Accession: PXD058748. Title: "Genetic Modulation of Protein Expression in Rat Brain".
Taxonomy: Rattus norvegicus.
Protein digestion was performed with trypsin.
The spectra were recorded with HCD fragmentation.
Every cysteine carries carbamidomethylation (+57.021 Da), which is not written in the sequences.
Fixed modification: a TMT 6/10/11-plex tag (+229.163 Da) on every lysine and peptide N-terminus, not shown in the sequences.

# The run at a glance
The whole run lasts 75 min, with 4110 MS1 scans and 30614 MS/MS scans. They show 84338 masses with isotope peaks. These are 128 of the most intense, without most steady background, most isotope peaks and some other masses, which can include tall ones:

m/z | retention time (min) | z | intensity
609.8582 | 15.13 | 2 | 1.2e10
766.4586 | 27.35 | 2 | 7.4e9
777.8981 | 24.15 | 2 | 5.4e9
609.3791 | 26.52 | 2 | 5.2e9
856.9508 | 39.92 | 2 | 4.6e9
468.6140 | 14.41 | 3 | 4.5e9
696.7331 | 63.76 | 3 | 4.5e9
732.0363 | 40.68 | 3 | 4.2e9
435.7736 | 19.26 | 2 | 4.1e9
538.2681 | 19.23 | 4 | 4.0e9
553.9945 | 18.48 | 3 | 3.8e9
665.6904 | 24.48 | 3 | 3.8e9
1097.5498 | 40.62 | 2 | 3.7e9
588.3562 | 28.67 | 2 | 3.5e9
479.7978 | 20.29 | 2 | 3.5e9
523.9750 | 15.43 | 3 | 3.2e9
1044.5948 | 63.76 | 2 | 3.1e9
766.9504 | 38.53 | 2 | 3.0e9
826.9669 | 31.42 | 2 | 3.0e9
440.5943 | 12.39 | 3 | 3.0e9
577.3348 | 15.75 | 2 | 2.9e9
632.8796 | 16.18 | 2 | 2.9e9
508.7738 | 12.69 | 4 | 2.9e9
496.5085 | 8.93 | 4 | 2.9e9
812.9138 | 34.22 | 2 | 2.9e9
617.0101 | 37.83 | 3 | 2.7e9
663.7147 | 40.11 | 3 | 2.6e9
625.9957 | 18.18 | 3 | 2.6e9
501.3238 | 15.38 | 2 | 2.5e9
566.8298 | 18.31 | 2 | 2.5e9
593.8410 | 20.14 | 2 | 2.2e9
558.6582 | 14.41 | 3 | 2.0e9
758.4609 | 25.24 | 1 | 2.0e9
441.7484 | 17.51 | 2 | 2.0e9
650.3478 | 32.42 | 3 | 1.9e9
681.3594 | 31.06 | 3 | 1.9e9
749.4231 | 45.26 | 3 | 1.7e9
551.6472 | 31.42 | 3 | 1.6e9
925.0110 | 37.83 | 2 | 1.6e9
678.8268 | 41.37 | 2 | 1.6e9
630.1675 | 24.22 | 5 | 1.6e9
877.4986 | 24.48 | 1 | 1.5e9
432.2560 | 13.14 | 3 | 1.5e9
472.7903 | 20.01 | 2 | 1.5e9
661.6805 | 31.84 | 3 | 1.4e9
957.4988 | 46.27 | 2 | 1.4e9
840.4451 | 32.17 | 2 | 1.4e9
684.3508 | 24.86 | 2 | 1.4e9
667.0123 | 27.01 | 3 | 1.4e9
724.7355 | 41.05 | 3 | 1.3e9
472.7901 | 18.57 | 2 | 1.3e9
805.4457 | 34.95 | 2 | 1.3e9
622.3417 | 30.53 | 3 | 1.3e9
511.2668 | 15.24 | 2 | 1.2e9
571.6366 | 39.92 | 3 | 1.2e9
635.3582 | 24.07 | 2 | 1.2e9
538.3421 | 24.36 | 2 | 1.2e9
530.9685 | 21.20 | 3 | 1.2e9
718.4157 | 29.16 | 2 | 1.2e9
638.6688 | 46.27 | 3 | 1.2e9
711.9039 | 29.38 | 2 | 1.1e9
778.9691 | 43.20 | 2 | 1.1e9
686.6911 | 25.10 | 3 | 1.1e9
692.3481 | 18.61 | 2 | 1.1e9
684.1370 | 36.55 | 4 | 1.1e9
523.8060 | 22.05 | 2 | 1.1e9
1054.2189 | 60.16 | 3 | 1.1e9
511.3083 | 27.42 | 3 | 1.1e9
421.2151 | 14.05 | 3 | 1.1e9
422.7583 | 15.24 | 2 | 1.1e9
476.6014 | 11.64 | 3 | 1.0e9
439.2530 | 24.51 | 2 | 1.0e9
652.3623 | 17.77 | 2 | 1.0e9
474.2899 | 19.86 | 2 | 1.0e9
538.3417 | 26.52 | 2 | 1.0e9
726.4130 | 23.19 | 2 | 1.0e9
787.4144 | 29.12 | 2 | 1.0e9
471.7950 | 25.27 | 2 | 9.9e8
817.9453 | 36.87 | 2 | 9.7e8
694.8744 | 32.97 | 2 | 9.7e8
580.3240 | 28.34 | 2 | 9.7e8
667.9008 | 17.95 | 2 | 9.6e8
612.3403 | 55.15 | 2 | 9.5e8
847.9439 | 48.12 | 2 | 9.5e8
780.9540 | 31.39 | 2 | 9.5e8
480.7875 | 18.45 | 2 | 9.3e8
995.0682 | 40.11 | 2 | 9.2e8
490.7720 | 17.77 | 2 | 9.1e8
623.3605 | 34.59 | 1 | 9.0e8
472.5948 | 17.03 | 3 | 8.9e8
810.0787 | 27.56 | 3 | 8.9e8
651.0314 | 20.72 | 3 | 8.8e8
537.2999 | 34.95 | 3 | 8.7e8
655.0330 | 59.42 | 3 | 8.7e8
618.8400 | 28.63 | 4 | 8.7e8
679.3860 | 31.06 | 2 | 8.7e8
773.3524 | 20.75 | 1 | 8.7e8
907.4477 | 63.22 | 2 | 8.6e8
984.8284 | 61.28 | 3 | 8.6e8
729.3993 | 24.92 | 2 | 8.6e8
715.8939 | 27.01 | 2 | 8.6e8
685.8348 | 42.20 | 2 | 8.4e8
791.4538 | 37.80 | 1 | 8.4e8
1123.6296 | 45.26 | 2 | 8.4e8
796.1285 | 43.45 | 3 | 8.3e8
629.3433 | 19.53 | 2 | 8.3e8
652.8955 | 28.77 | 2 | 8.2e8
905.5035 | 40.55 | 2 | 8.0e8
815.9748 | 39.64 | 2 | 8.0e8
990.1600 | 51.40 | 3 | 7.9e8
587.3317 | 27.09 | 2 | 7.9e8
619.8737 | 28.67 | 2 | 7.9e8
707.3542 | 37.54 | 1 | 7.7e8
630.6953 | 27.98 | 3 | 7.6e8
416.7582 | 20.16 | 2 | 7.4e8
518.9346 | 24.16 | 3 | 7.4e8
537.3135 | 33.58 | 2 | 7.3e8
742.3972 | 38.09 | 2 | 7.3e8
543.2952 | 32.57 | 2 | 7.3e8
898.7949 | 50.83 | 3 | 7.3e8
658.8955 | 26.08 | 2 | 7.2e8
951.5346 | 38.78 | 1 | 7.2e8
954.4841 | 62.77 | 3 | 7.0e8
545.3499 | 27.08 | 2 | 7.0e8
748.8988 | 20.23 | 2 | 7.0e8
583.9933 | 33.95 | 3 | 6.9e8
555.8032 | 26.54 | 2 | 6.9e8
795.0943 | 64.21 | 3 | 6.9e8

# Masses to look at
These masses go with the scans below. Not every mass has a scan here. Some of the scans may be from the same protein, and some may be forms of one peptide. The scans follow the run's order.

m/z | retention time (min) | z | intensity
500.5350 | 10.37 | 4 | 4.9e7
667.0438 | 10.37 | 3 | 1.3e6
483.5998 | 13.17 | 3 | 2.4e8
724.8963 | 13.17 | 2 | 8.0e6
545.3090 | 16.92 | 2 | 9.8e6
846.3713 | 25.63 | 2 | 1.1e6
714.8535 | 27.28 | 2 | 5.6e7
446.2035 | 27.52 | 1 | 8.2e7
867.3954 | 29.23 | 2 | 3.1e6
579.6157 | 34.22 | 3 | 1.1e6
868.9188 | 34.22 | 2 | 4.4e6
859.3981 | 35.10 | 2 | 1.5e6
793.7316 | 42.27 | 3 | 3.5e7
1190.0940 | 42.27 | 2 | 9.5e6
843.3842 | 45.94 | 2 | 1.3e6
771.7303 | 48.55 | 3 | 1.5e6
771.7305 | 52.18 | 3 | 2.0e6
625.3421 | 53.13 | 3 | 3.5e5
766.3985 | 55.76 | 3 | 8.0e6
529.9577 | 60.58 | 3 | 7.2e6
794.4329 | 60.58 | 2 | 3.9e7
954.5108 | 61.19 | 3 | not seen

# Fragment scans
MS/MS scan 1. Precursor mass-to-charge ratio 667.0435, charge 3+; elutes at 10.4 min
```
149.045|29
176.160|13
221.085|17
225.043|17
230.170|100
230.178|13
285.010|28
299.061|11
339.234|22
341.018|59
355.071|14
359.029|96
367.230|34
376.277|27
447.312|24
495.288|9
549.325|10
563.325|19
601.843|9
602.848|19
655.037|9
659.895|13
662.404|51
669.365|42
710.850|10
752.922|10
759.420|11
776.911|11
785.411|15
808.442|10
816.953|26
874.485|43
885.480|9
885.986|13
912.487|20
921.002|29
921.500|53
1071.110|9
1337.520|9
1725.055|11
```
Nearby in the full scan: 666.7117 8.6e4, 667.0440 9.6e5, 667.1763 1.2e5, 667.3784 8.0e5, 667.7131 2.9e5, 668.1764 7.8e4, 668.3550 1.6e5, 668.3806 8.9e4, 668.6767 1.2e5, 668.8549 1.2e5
Labelled peaks:
- cleaved tag, 230.170
- y4, 662.404
- y6, 874.485
- b8++, 669.365
- b1, 367.230
- y1, 376.277
- y11++, 816.953
- y2, 447.312
- a1, 339.234
- b7-H2O++, 602.848
- b6++, 563.325
- y8++, 659.895
- b10++, 776.911
- y5-H2O, 759.420
- y11-NH3++, 808.442
- y10++, 752.922
- b2, 495.288
Candidates:
1. HQGESKPDSQAK	99%
From: Transcription elongation factor A like 3 (Tceal6, M0RBL8)

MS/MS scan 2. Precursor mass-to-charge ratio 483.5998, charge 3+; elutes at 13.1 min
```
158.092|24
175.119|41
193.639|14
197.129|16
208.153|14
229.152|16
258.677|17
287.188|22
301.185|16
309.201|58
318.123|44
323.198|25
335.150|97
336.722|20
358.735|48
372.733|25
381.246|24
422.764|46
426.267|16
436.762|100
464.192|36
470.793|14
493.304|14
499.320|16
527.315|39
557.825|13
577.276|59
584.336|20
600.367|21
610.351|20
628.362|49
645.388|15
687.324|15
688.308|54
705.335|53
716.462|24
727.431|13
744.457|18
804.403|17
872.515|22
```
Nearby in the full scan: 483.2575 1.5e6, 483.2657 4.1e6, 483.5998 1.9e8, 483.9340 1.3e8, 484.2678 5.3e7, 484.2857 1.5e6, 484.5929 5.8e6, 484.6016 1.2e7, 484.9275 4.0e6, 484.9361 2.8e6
Labelled peaks:
- b6++, 436.762
- y2, 335.150
- y4, 577.276
- y5-NH3, 688.308
- y5, 705.335
- b4-NH3, 628.362
- y2-NH3, 318.123
- y1, 175.119
- b3-NH3, 527.315
- y3, 464.192
- b4++, 323.198
- b5++, 372.733
- y1-NH3, 158.092
- a5, 716.462
- b6, 872.515
- b5, 744.457
- y6, 804.403
- b2-NH3, 426.267
- y5-H2O, 687.324
- b4, 645.388
- b7++, 493.304
- b1++, 193.639
- b5-NH3, 727.431
- b8++, 557.825
Candidates:
1. RGTTVQLECR	99%
From: Neurofascin (Nfasc, P97685)

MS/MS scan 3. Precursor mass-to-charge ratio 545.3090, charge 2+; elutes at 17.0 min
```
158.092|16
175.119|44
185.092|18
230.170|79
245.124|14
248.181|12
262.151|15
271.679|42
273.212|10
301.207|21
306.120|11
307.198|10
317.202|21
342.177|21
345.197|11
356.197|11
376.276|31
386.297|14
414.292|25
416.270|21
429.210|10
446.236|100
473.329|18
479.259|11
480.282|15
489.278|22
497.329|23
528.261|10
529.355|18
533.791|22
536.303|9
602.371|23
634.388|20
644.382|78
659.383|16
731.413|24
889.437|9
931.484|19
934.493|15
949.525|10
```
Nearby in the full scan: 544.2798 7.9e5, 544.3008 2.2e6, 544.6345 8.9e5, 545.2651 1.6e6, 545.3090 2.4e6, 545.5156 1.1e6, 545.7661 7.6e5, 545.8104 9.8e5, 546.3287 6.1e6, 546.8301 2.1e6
Labelled peaks:
- y4, 446.236
- cleaved tag, 230.170
- b4, 644.382
- y1, 175.119
- b5, 731.413
- b2, 416.270
- b1, 317.202
- y3-NH3, 342.177
- b3, 529.355
- int. SP, 185.092
- y1-NH3, 158.092
- y2, 262.151
- y2-NH3, 245.124
- y4-NH3, 429.210
- parent-H2O++, 536.303
Candidates:
1. SVLDSPSR	99%
From: Dystrobrevin (Dtnb, A0A0G2JVM6)

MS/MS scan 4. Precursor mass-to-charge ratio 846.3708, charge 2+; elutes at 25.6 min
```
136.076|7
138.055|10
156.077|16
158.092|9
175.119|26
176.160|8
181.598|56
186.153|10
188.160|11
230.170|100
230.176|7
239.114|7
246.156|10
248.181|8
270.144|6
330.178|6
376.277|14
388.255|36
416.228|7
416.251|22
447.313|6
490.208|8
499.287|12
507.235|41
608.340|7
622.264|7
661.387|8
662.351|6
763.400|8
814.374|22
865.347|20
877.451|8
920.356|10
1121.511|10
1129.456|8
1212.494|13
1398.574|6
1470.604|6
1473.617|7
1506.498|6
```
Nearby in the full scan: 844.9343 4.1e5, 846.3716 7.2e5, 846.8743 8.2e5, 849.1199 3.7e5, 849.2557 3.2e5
Labelled peaks:
- cleaved tag, 230.170
- y4, 507.235
- a1, 388.255
- y1, 175.119
- b1, 416.251
- parent-CH4SO++, 814.374
- y8, 865.347
- y11-CH4SO, 1212.494
- b2-CH4SO, 499.287
- b8-CH4SO, 1121.511
- y2, 246.156
- y1-NH3, 158.092
- y4-NH3, 490.208
- b4-CH4SO, 763.400
- y10, 1129.456
- y5, 622.264
- Y immonium, 136.076
- b3-CH4SO, 662.351
- y3-NH3, 330.178
Candidates:
1. WM[Oxidation]YTGGEDCTAR	99%
From: Target of rapamycin complex subunit LST8 (Mlst8, Q9Z2K5)

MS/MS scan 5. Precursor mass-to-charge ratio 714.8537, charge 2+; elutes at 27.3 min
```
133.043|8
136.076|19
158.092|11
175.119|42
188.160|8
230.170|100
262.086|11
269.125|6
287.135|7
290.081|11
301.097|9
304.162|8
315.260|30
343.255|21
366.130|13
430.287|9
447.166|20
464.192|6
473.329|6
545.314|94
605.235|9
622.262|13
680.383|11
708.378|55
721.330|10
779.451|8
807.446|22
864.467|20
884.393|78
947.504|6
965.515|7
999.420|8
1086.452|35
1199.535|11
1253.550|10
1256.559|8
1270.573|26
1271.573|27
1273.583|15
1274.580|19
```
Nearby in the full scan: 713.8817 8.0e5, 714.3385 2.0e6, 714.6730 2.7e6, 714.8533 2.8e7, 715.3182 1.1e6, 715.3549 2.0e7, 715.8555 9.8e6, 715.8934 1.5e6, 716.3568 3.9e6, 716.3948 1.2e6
Labelled peaks:
- cleaved tag, 230.170
- b3, 545.314
- y7, 884.393
- b4, 708.378
- y1, 175.119
- y9, 1086.452
- a1, 315.260
- b5, 807.446
- b1, 343.255
- b6, 864.467
- y3-NH3, 447.166
- Y immonium, 136.076
- y5, 622.262
- int. SDY, 366.130
- y1-NH3, 158.092
- a4, 680.383
- int. CE, 290.081
- int. TC, 262.086
- y6, 721.330
- y5-NH3, 605.235
- b2, 430.287
- y2, 304.162
- a5, 779.451
- C(cam) immonium, 133.043
- y8, 999.420
- y2-NH3, 287.135
- b7, 965.515
- y3, 464.192
- b7-H2O, 947.504
Candidates:
1. ISDYVGTCER	99%
From: Acyl-coenzyme A thioesterase MBLAC2 (Mblac2, D4A249)

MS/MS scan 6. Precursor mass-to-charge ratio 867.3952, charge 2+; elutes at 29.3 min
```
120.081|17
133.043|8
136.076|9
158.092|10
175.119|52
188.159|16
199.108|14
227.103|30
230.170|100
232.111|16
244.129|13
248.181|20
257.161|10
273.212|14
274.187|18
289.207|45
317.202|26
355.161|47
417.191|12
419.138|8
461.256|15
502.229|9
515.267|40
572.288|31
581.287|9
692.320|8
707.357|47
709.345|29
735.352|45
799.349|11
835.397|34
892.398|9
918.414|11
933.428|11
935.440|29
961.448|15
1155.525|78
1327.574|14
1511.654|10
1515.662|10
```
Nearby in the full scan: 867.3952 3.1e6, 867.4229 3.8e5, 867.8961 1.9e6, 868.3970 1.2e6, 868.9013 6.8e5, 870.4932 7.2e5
Labelled peaks:
- cleaved tag, 230.170
- y9, 1155.525
- y1, 175.119
- int. PEQ, 355.161
- b5-CH4SO, 735.352
- a1, 289.207
- b3-CH4SO, 515.267
- parent-CH4SO++, 835.397
- b4-CH4SO, 572.288
- y7, 935.440
- y5, 709.345
- b1, 317.202
- y2, 274.187
- F immonium, 120.081
- b7-CH4SO, 961.448
- y3-NH3, 417.191
- b5, 799.349
- y7-NH3, 918.414
- y2-NH3, 257.161
- y1-NH3, 158.092
- int. PEQF, 502.229
- Y immonium, 136.076
- y4, 581.287
- C(cam) immonium, 133.043
- y5-NH3, 692.320
Candidates:
1. SM[Oxidation]DGYPEQFCVR	99%
From: Leucine-rich repeat-containing protein 7 (Lrrc7, P70587)

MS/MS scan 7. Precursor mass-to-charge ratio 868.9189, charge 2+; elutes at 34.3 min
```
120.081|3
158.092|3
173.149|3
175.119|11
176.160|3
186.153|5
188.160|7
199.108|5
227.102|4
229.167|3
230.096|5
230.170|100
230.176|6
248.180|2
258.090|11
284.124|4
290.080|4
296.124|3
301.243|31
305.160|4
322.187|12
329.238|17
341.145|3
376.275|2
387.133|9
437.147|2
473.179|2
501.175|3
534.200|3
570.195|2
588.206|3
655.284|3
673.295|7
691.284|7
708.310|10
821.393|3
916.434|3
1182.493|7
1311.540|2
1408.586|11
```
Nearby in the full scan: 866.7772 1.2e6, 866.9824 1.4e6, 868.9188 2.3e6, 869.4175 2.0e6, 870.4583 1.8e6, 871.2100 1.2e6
Labelled peaks:
- cleaved tag, 230.170
- a1, 301.243
- b1, 329.238
- y2, 322.187
- y12, 1408.586
- y1, 175.119
- y5, 708.310
- int. PCE, 387.133
- y5-NH3, 691.284
- y10, 1182.493
- int. PEG, 284.124
- y2-NH3, 305.160
- y6, 821.393
- int. PEGG, 341.145
- F immonium, 120.081
- int. PEGGCS, 588.206
- y1-NH3, 158.092
- b7, 916.434
- int. PEGGC, 501.175
- int. PCEF, 534.200
- int. CEF, 437.147
- y11, 1311.540
Candidates:
1. VPEGGCSLPCEFR	99%
From: NFX1-type zinc finger-containing protein 1 (Znfx1, Q7TP99)

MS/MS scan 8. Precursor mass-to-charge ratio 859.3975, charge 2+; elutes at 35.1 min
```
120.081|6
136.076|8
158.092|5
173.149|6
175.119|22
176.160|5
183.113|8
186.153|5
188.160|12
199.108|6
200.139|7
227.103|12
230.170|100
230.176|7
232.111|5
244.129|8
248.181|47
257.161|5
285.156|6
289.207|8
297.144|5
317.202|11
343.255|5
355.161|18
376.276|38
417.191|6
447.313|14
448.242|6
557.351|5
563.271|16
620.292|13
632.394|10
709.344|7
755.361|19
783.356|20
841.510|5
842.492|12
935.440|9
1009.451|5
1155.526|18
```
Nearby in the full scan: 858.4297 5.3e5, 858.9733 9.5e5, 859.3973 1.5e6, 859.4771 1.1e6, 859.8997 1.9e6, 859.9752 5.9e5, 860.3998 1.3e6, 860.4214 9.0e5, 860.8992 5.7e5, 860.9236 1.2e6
Compared with scan 6, this peptide measures about 16.00 Da lighter. The peaks in common include scan 6's b1, y1, y5, y7 and y9. Shifted by that mass: scan 6's b5 to 783.356.
Labelled peaks:
- cleaved tag, 230.170
- y1, 175.119
- b5, 783.356
- a5, 755.361
- int. PEQ, 355.161
- y9, 1155.526
- b3, 563.271
- b4, 620.292
- b1, 317.202
- y7, 935.440
- a1, 289.207
- Y immonium, 136.076
- y5, 709.344
- F immonium, 120.081
- b2, 448.242
- y3-NH3, 417.191
- y1-NH3, 158.092
- b7, 1009.451
- y2-NH3, 257.161
Candidates:
1. SMDGYPEQFCVR	99%
From: Leucine-rich repeat-containing protein 7 (Lrrc7, P70587)

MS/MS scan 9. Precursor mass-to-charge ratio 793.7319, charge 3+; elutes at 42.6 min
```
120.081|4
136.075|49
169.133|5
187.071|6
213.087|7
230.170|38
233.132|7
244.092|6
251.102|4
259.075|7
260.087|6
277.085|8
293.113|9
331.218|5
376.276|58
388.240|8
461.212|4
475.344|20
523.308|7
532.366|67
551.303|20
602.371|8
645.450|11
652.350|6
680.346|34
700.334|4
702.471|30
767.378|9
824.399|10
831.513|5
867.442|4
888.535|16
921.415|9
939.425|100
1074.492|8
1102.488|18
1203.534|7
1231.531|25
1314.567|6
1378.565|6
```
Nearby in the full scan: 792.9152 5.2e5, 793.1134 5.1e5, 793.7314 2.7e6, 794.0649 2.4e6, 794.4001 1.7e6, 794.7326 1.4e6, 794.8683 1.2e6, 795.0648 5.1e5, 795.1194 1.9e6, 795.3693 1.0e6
Labelled peaks:
- b7, 939.425
- y3, 532.366
- y1, 376.276
- Y immonium, 136.075
- cleaved tag, 230.170
- b4, 680.346
- y5, 702.471
- b9, 1231.531
- y2, 475.344
- b3, 551.303
- b8, 1102.488
- y7, 888.535
- y4, 645.450
- b6, 824.399
- b5, 767.378
- int. YE, 293.113
- b7-H2O, 921.415
- a8, 1074.492
- b2, 388.240
- int. EM[Oxidation], 277.085
- int. EM[Oxidation]-H2O, 259.075
- a3, 523.308
- a9, 1203.534
- int. GEG, 244.092
- int. SGD, 260.087
- a4, 652.350
- int. GE, 187.071
- b10, 1378.565
- b10-CH4SO, 1314.567
- b1, 331.218
- y6, 831.513
Candidates:
1. TGYESGDYEM[Oxidation]LGEGLGVK	99%
From: Dynactin subunit 2 (Dctn2, Q6AYH5)

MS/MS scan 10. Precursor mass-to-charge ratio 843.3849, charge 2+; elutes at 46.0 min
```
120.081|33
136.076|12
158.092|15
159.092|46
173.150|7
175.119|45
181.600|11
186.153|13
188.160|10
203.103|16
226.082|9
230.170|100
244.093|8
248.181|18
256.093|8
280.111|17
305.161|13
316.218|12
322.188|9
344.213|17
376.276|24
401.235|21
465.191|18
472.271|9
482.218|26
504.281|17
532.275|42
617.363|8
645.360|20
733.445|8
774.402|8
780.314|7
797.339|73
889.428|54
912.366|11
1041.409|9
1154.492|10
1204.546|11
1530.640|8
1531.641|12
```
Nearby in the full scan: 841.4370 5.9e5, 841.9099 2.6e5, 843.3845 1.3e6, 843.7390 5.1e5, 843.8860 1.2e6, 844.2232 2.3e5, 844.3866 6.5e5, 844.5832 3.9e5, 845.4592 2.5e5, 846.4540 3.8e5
Labelled peaks:
- cleaved tag, 230.170
- y5, 797.339
- b6, 889.428
- W immonium, 159.092
- y1, 175.119
- b3, 532.275
- F immonium, 120.081
- y3, 482.218
- b2, 401.235
- b4, 645.360
- y3-NH3, 465.191
- a3, 504.281
- b1, 344.213
- y1-NH3, 158.092
- y2-NH3, 305.161
- a1, 316.218
- y6, 912.366
- b8, 1204.546
- y8, 1154.492
- y7, 1041.409
- y2, 322.188
- b5, 774.402
- a4, 617.363
- y5-NH3, 780.314
Candidates:
1. NGMIEDWECFR	99%
From: Actin-like protein 6B (Actl6b, P86173)

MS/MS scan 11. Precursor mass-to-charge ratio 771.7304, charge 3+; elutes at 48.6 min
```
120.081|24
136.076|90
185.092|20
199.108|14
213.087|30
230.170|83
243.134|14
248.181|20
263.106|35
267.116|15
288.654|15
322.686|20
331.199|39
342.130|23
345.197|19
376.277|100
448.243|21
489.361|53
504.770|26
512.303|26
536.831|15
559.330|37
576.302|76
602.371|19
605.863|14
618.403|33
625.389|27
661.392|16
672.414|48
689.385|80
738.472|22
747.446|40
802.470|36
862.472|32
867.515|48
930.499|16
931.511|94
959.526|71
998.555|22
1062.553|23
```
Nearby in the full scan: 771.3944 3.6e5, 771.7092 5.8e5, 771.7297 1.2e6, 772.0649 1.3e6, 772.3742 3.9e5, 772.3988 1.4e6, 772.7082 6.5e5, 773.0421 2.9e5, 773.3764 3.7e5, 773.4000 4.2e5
Labelled peaks:
- y1, 376.277
- b6, 931.511
- Y immonium, 136.076
- cleaved tag, 230.170
- b4, 689.385
- b3, 576.302
- y6, 959.526
- y2, 489.361
- b6-CH4SO, 867.515
- y4, 747.446
- b5, 802.470
- y3, 618.403
- y5, 862.472
- int. PD, 213.087
- b4-CH4SO, 625.389
- b3-CH4SO, 512.303
- b7, 1062.553
- int. EPD, 342.130
- b7-CH4SO, 998.555
- b5-CH4SO, 738.472
- b2, 448.243
- int. PD-CO, 185.092
- a4, 661.392
- int. IE, 243.134
Candidates:
1. AM[Oxidation]QIIEMYEPDEELK	99%
From: 1-phosphatidylinositol 4,5-bisphosphate phosphodiesterase beta-4 (Plcb4, Q9QW07)

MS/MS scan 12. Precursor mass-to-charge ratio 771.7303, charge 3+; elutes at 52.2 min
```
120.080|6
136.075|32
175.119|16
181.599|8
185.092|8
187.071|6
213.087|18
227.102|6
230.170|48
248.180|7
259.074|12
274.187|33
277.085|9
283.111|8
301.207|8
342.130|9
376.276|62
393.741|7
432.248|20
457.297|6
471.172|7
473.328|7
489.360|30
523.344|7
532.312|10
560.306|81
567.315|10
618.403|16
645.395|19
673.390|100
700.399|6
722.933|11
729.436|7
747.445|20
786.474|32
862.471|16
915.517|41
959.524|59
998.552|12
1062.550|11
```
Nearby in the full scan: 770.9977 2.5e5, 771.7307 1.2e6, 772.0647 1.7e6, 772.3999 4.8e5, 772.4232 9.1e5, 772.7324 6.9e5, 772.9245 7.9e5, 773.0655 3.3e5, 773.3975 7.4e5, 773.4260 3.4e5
The same precursor as scan 11, but 4 min later. A modification may sit on another residue here, which would move the fragments between the two sites. Shared peaks include scan 11's b7, y1, y2, y3, y4, y5 and y6.
Labelled peaks:
- b4, 673.390
- b3, 560.306
- y1, 376.276
- y6, 959.524
- cleaved tag, 230.170
- b6, 915.517
- b5, 786.474
- Y immonium, 136.075
- y2, 489.360
- b2, 432.248
- y4, 747.445
- a4, 645.395
- int. PD, 213.087
- y3, 618.403
- y5, 862.471
- int. EM[Oxidation]-H2O, 259.074
- b7-CH4SO, 998.552
- b7, 1062.550
- a3, 532.312
- int. EM[Oxidation], 277.085
- int. EPD, 342.130
- b1, 301.207
- int. PD-CO, 185.092
- y4-H2O, 729.436
- int. EPDE, 471.172
- int. EP, 227.102
Candidates:
1. AMQIIEM[Oxidation]YEPDEELK	99%
From: 1-phosphatidylinositol 4,5-bisphosphate phosphodiesterase beta-4 (Plcb4, Q9QW07)

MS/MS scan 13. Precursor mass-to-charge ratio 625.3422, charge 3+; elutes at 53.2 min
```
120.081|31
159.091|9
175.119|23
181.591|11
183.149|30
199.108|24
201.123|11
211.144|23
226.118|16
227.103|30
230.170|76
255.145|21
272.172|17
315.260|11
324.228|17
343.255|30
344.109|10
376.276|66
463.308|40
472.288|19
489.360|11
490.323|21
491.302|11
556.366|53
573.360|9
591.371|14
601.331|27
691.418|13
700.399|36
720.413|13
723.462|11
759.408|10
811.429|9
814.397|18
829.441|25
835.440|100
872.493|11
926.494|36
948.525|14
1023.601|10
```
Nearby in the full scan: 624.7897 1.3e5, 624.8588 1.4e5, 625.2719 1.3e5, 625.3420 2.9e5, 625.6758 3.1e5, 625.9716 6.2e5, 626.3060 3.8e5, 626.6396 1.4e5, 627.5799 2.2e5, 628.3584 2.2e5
Labelled peaks:
- b5, 835.440
- cleaved tag, 230.170
- y6, 700.399
- y8, 926.494
- F immonium, 120.081
- int. PE, 227.103
- int. LP-CO, 183.149
- b1, 343.255
- y5, 601.331
- y7, 829.441
- int. PE-CO, 199.108
- y1, 175.119
- int. LP, 211.144
- y2-NH3, 255.145
- b2, 490.323
- y4, 472.288
- y2, 272.172
- b6, 948.525
- b3, 591.371
- b4, 720.413
- int. SL, 201.123
- a1, 315.260
- y7-H2O, 811.429
- b3-H2O, 573.360
Candidates:
1. IFTEDLPEVESLPR	99%
From: VPS39 subunit of HOPS complex (Vps39, A0A0G2KA50)

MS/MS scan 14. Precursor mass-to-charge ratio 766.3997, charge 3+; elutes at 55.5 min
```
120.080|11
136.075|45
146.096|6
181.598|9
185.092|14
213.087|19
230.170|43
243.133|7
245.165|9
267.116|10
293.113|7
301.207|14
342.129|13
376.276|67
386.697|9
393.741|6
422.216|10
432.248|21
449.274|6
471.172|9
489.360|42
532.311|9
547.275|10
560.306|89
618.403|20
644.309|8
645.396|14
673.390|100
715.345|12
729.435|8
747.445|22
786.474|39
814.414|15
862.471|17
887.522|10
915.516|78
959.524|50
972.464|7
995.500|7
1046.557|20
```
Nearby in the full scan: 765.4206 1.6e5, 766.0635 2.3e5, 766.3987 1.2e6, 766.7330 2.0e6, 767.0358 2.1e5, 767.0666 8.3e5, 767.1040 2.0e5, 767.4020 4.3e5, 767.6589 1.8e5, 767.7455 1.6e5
Relative to scan 12, this peptide measures about 15.99 Da lighter. The peaks in common include that scan's b5, b6, y1, y2, y3, y4, y5 and y6. Shifted by that mass: that scan's b7 to 1046.557.
Labelled peaks:
- b4, 673.390
- b3, 560.306
- b6, 915.516
- y1, 376.276
- y6, 959.524
- Y immonium, 136.075
- cleaved tag, 230.170
- y2, 489.360
- b5, 786.474
- y4, 747.445
- b2, 432.248
- y3, 618.403
- b7, 1046.557
- int. PD, 213.087
- y5, 862.471
- a4, 645.396
- b1, 301.207
- int. PD-CO, 185.092
- int. EPD, 342.129
- a6, 887.522
- a3, 532.311
- int. EPDE, 471.172
- y4-H2O, 729.435
- int. IE, 243.133
- int. YE, 293.113
Candidates:
1. AMQIIEMYEPDEELK	99%
From: 1-phosphatidylinositol 4,5-bisphosphate phosphodiesterase beta-4 (Plcb4, Q9QW07)

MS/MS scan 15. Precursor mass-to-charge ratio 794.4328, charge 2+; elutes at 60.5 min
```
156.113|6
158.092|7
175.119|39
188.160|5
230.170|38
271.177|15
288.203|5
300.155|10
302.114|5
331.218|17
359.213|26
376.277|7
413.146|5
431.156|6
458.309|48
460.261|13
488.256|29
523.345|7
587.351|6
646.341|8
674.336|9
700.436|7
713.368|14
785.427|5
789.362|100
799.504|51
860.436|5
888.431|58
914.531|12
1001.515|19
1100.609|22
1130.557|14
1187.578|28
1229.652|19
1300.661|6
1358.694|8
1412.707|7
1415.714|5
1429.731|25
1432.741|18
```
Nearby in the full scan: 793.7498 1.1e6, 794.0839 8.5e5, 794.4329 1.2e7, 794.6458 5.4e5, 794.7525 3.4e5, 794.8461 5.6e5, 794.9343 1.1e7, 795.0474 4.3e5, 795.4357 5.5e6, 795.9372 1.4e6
Labelled peaks:
- b4, 789.362
- b5, 888.431
- y7, 799.504
- y4, 458.309
- y1, 175.119
- cleaved tag, 230.170
- b2, 488.256
- b8, 1187.578
- b1, 359.213
- y9, 1100.609
- b6, 1001.515
- y10, 1229.652
- a1, 331.218
- y2-NH3, 271.177
- b7, 1130.557
- a2, 460.261
- y8, 914.531
- int. IEG, 300.155
- b3, 674.336
- a3, 646.341
- y6, 700.436
- y1-NH3, 158.092
- int. EWD, 431.156
- y5, 587.351
- b9, 1300.661
- a5, 860.436
- y2, 288.203
- int. EWD-H2O, 413.146
- int. WD, 302.114
- parent-H2O++, 785.427
Candidates:
1. EEWDVIEGLIR	99%
From: 2,4-dienoyl-CoA reductase [(3E)-enoyl-CoA-producing], mitochondrial (Decr1, Q64591)

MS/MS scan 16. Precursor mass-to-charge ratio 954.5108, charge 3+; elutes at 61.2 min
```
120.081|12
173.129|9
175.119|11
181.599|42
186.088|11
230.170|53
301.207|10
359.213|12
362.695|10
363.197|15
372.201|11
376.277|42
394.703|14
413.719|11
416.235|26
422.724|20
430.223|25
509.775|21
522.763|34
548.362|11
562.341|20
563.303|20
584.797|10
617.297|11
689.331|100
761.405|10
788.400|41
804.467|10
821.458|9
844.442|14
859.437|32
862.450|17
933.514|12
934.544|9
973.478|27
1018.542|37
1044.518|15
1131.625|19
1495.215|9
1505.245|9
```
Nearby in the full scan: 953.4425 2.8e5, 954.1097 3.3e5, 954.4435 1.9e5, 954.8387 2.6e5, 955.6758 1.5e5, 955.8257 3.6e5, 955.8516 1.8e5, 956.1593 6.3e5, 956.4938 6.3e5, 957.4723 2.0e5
Labelled peaks:
- cleaved tag, 230.170
- y1, 376.277
- b8, 1018.542
- b2, 416.235
- b3, 563.303
- y3, 562.341
- b9, 1131.625
- b6, 862.450
- b6-H2O, 844.442
- y6, 933.514
- F immonium, 120.081
- b1, 301.207
- y5, 804.467
- b5, 761.405
Candidates:
1. ADFPTTVGLLAAEEGGGLELEGEK	90%
From: Actin-like protein 6B (Actl6b, P86173)

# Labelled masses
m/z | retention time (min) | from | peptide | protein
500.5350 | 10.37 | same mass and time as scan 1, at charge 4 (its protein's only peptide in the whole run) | HQGESKPDSQAK | Tceal6 (rests on one peptide)
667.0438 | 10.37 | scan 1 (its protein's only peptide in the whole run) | HQGESKPDSQAK | Tceal6 (rests on one peptide)
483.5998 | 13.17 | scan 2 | RGTTVQLECR | Nfasc
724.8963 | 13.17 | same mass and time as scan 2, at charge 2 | RGTTVQLECR | Nfasc
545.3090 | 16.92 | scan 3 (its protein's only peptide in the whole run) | SVLDSPSR | Dtnb (rests on one peptide)
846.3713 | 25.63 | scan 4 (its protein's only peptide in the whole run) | WM[Oxidation]YTGGEDCTAR | Mlst8 (rests on one peptide)
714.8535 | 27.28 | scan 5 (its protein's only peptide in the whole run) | ISDYVGTCER | Mblac2 (rests on one peptide)
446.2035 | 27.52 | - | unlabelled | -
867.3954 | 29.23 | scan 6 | SM[Oxidation]DGYPEQFCVR | Lrrc7
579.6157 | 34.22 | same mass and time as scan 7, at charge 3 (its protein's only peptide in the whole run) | VPEGGCSLPCEFR | Znfx1 (rests on one peptide)
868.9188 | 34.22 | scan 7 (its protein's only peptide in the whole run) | VPEGGCSLPCEFR | Znfx1 (rests on one peptide)
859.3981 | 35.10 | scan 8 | SMDGYPEQFCVR | Lrrc7
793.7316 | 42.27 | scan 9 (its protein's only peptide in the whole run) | TGYESGDYEM[Oxidation]LGEGLGVK | Dctn2 (rests on one peptide)
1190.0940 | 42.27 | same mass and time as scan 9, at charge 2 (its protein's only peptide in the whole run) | TGYESGDYEM[Oxidation]LGEGLGVK | Dctn2 (rests on one peptide)
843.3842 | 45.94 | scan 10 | NGMIEDWECFR | Actl6b
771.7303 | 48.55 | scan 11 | AM[Oxidation]QIIEMYEPDEELK | Plcb4
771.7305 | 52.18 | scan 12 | AMQIIEM[Oxidation]YEPDEELK | Plcb4
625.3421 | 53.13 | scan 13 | IFTEDLPEVESLPR | Vps39
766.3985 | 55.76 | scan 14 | AMQIIEMYEPDEELK | Plcb4
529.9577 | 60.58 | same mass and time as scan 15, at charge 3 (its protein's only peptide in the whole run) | EEWDVIEGLIR | Decr1 (rests on one peptide)
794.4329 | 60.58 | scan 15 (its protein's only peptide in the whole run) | EEWDVIEGLIR | Decr1 (rests on one peptide)
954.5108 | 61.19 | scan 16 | ADFPTTVGLLAAEEGGGLELEGEK | Actl6b

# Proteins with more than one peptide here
- Scans 10 and 16: 2 peptides of Actin-like protein 6B (Actl6b, P86173). These scans cover residues 35-58 and 87-97 of its 426 residues.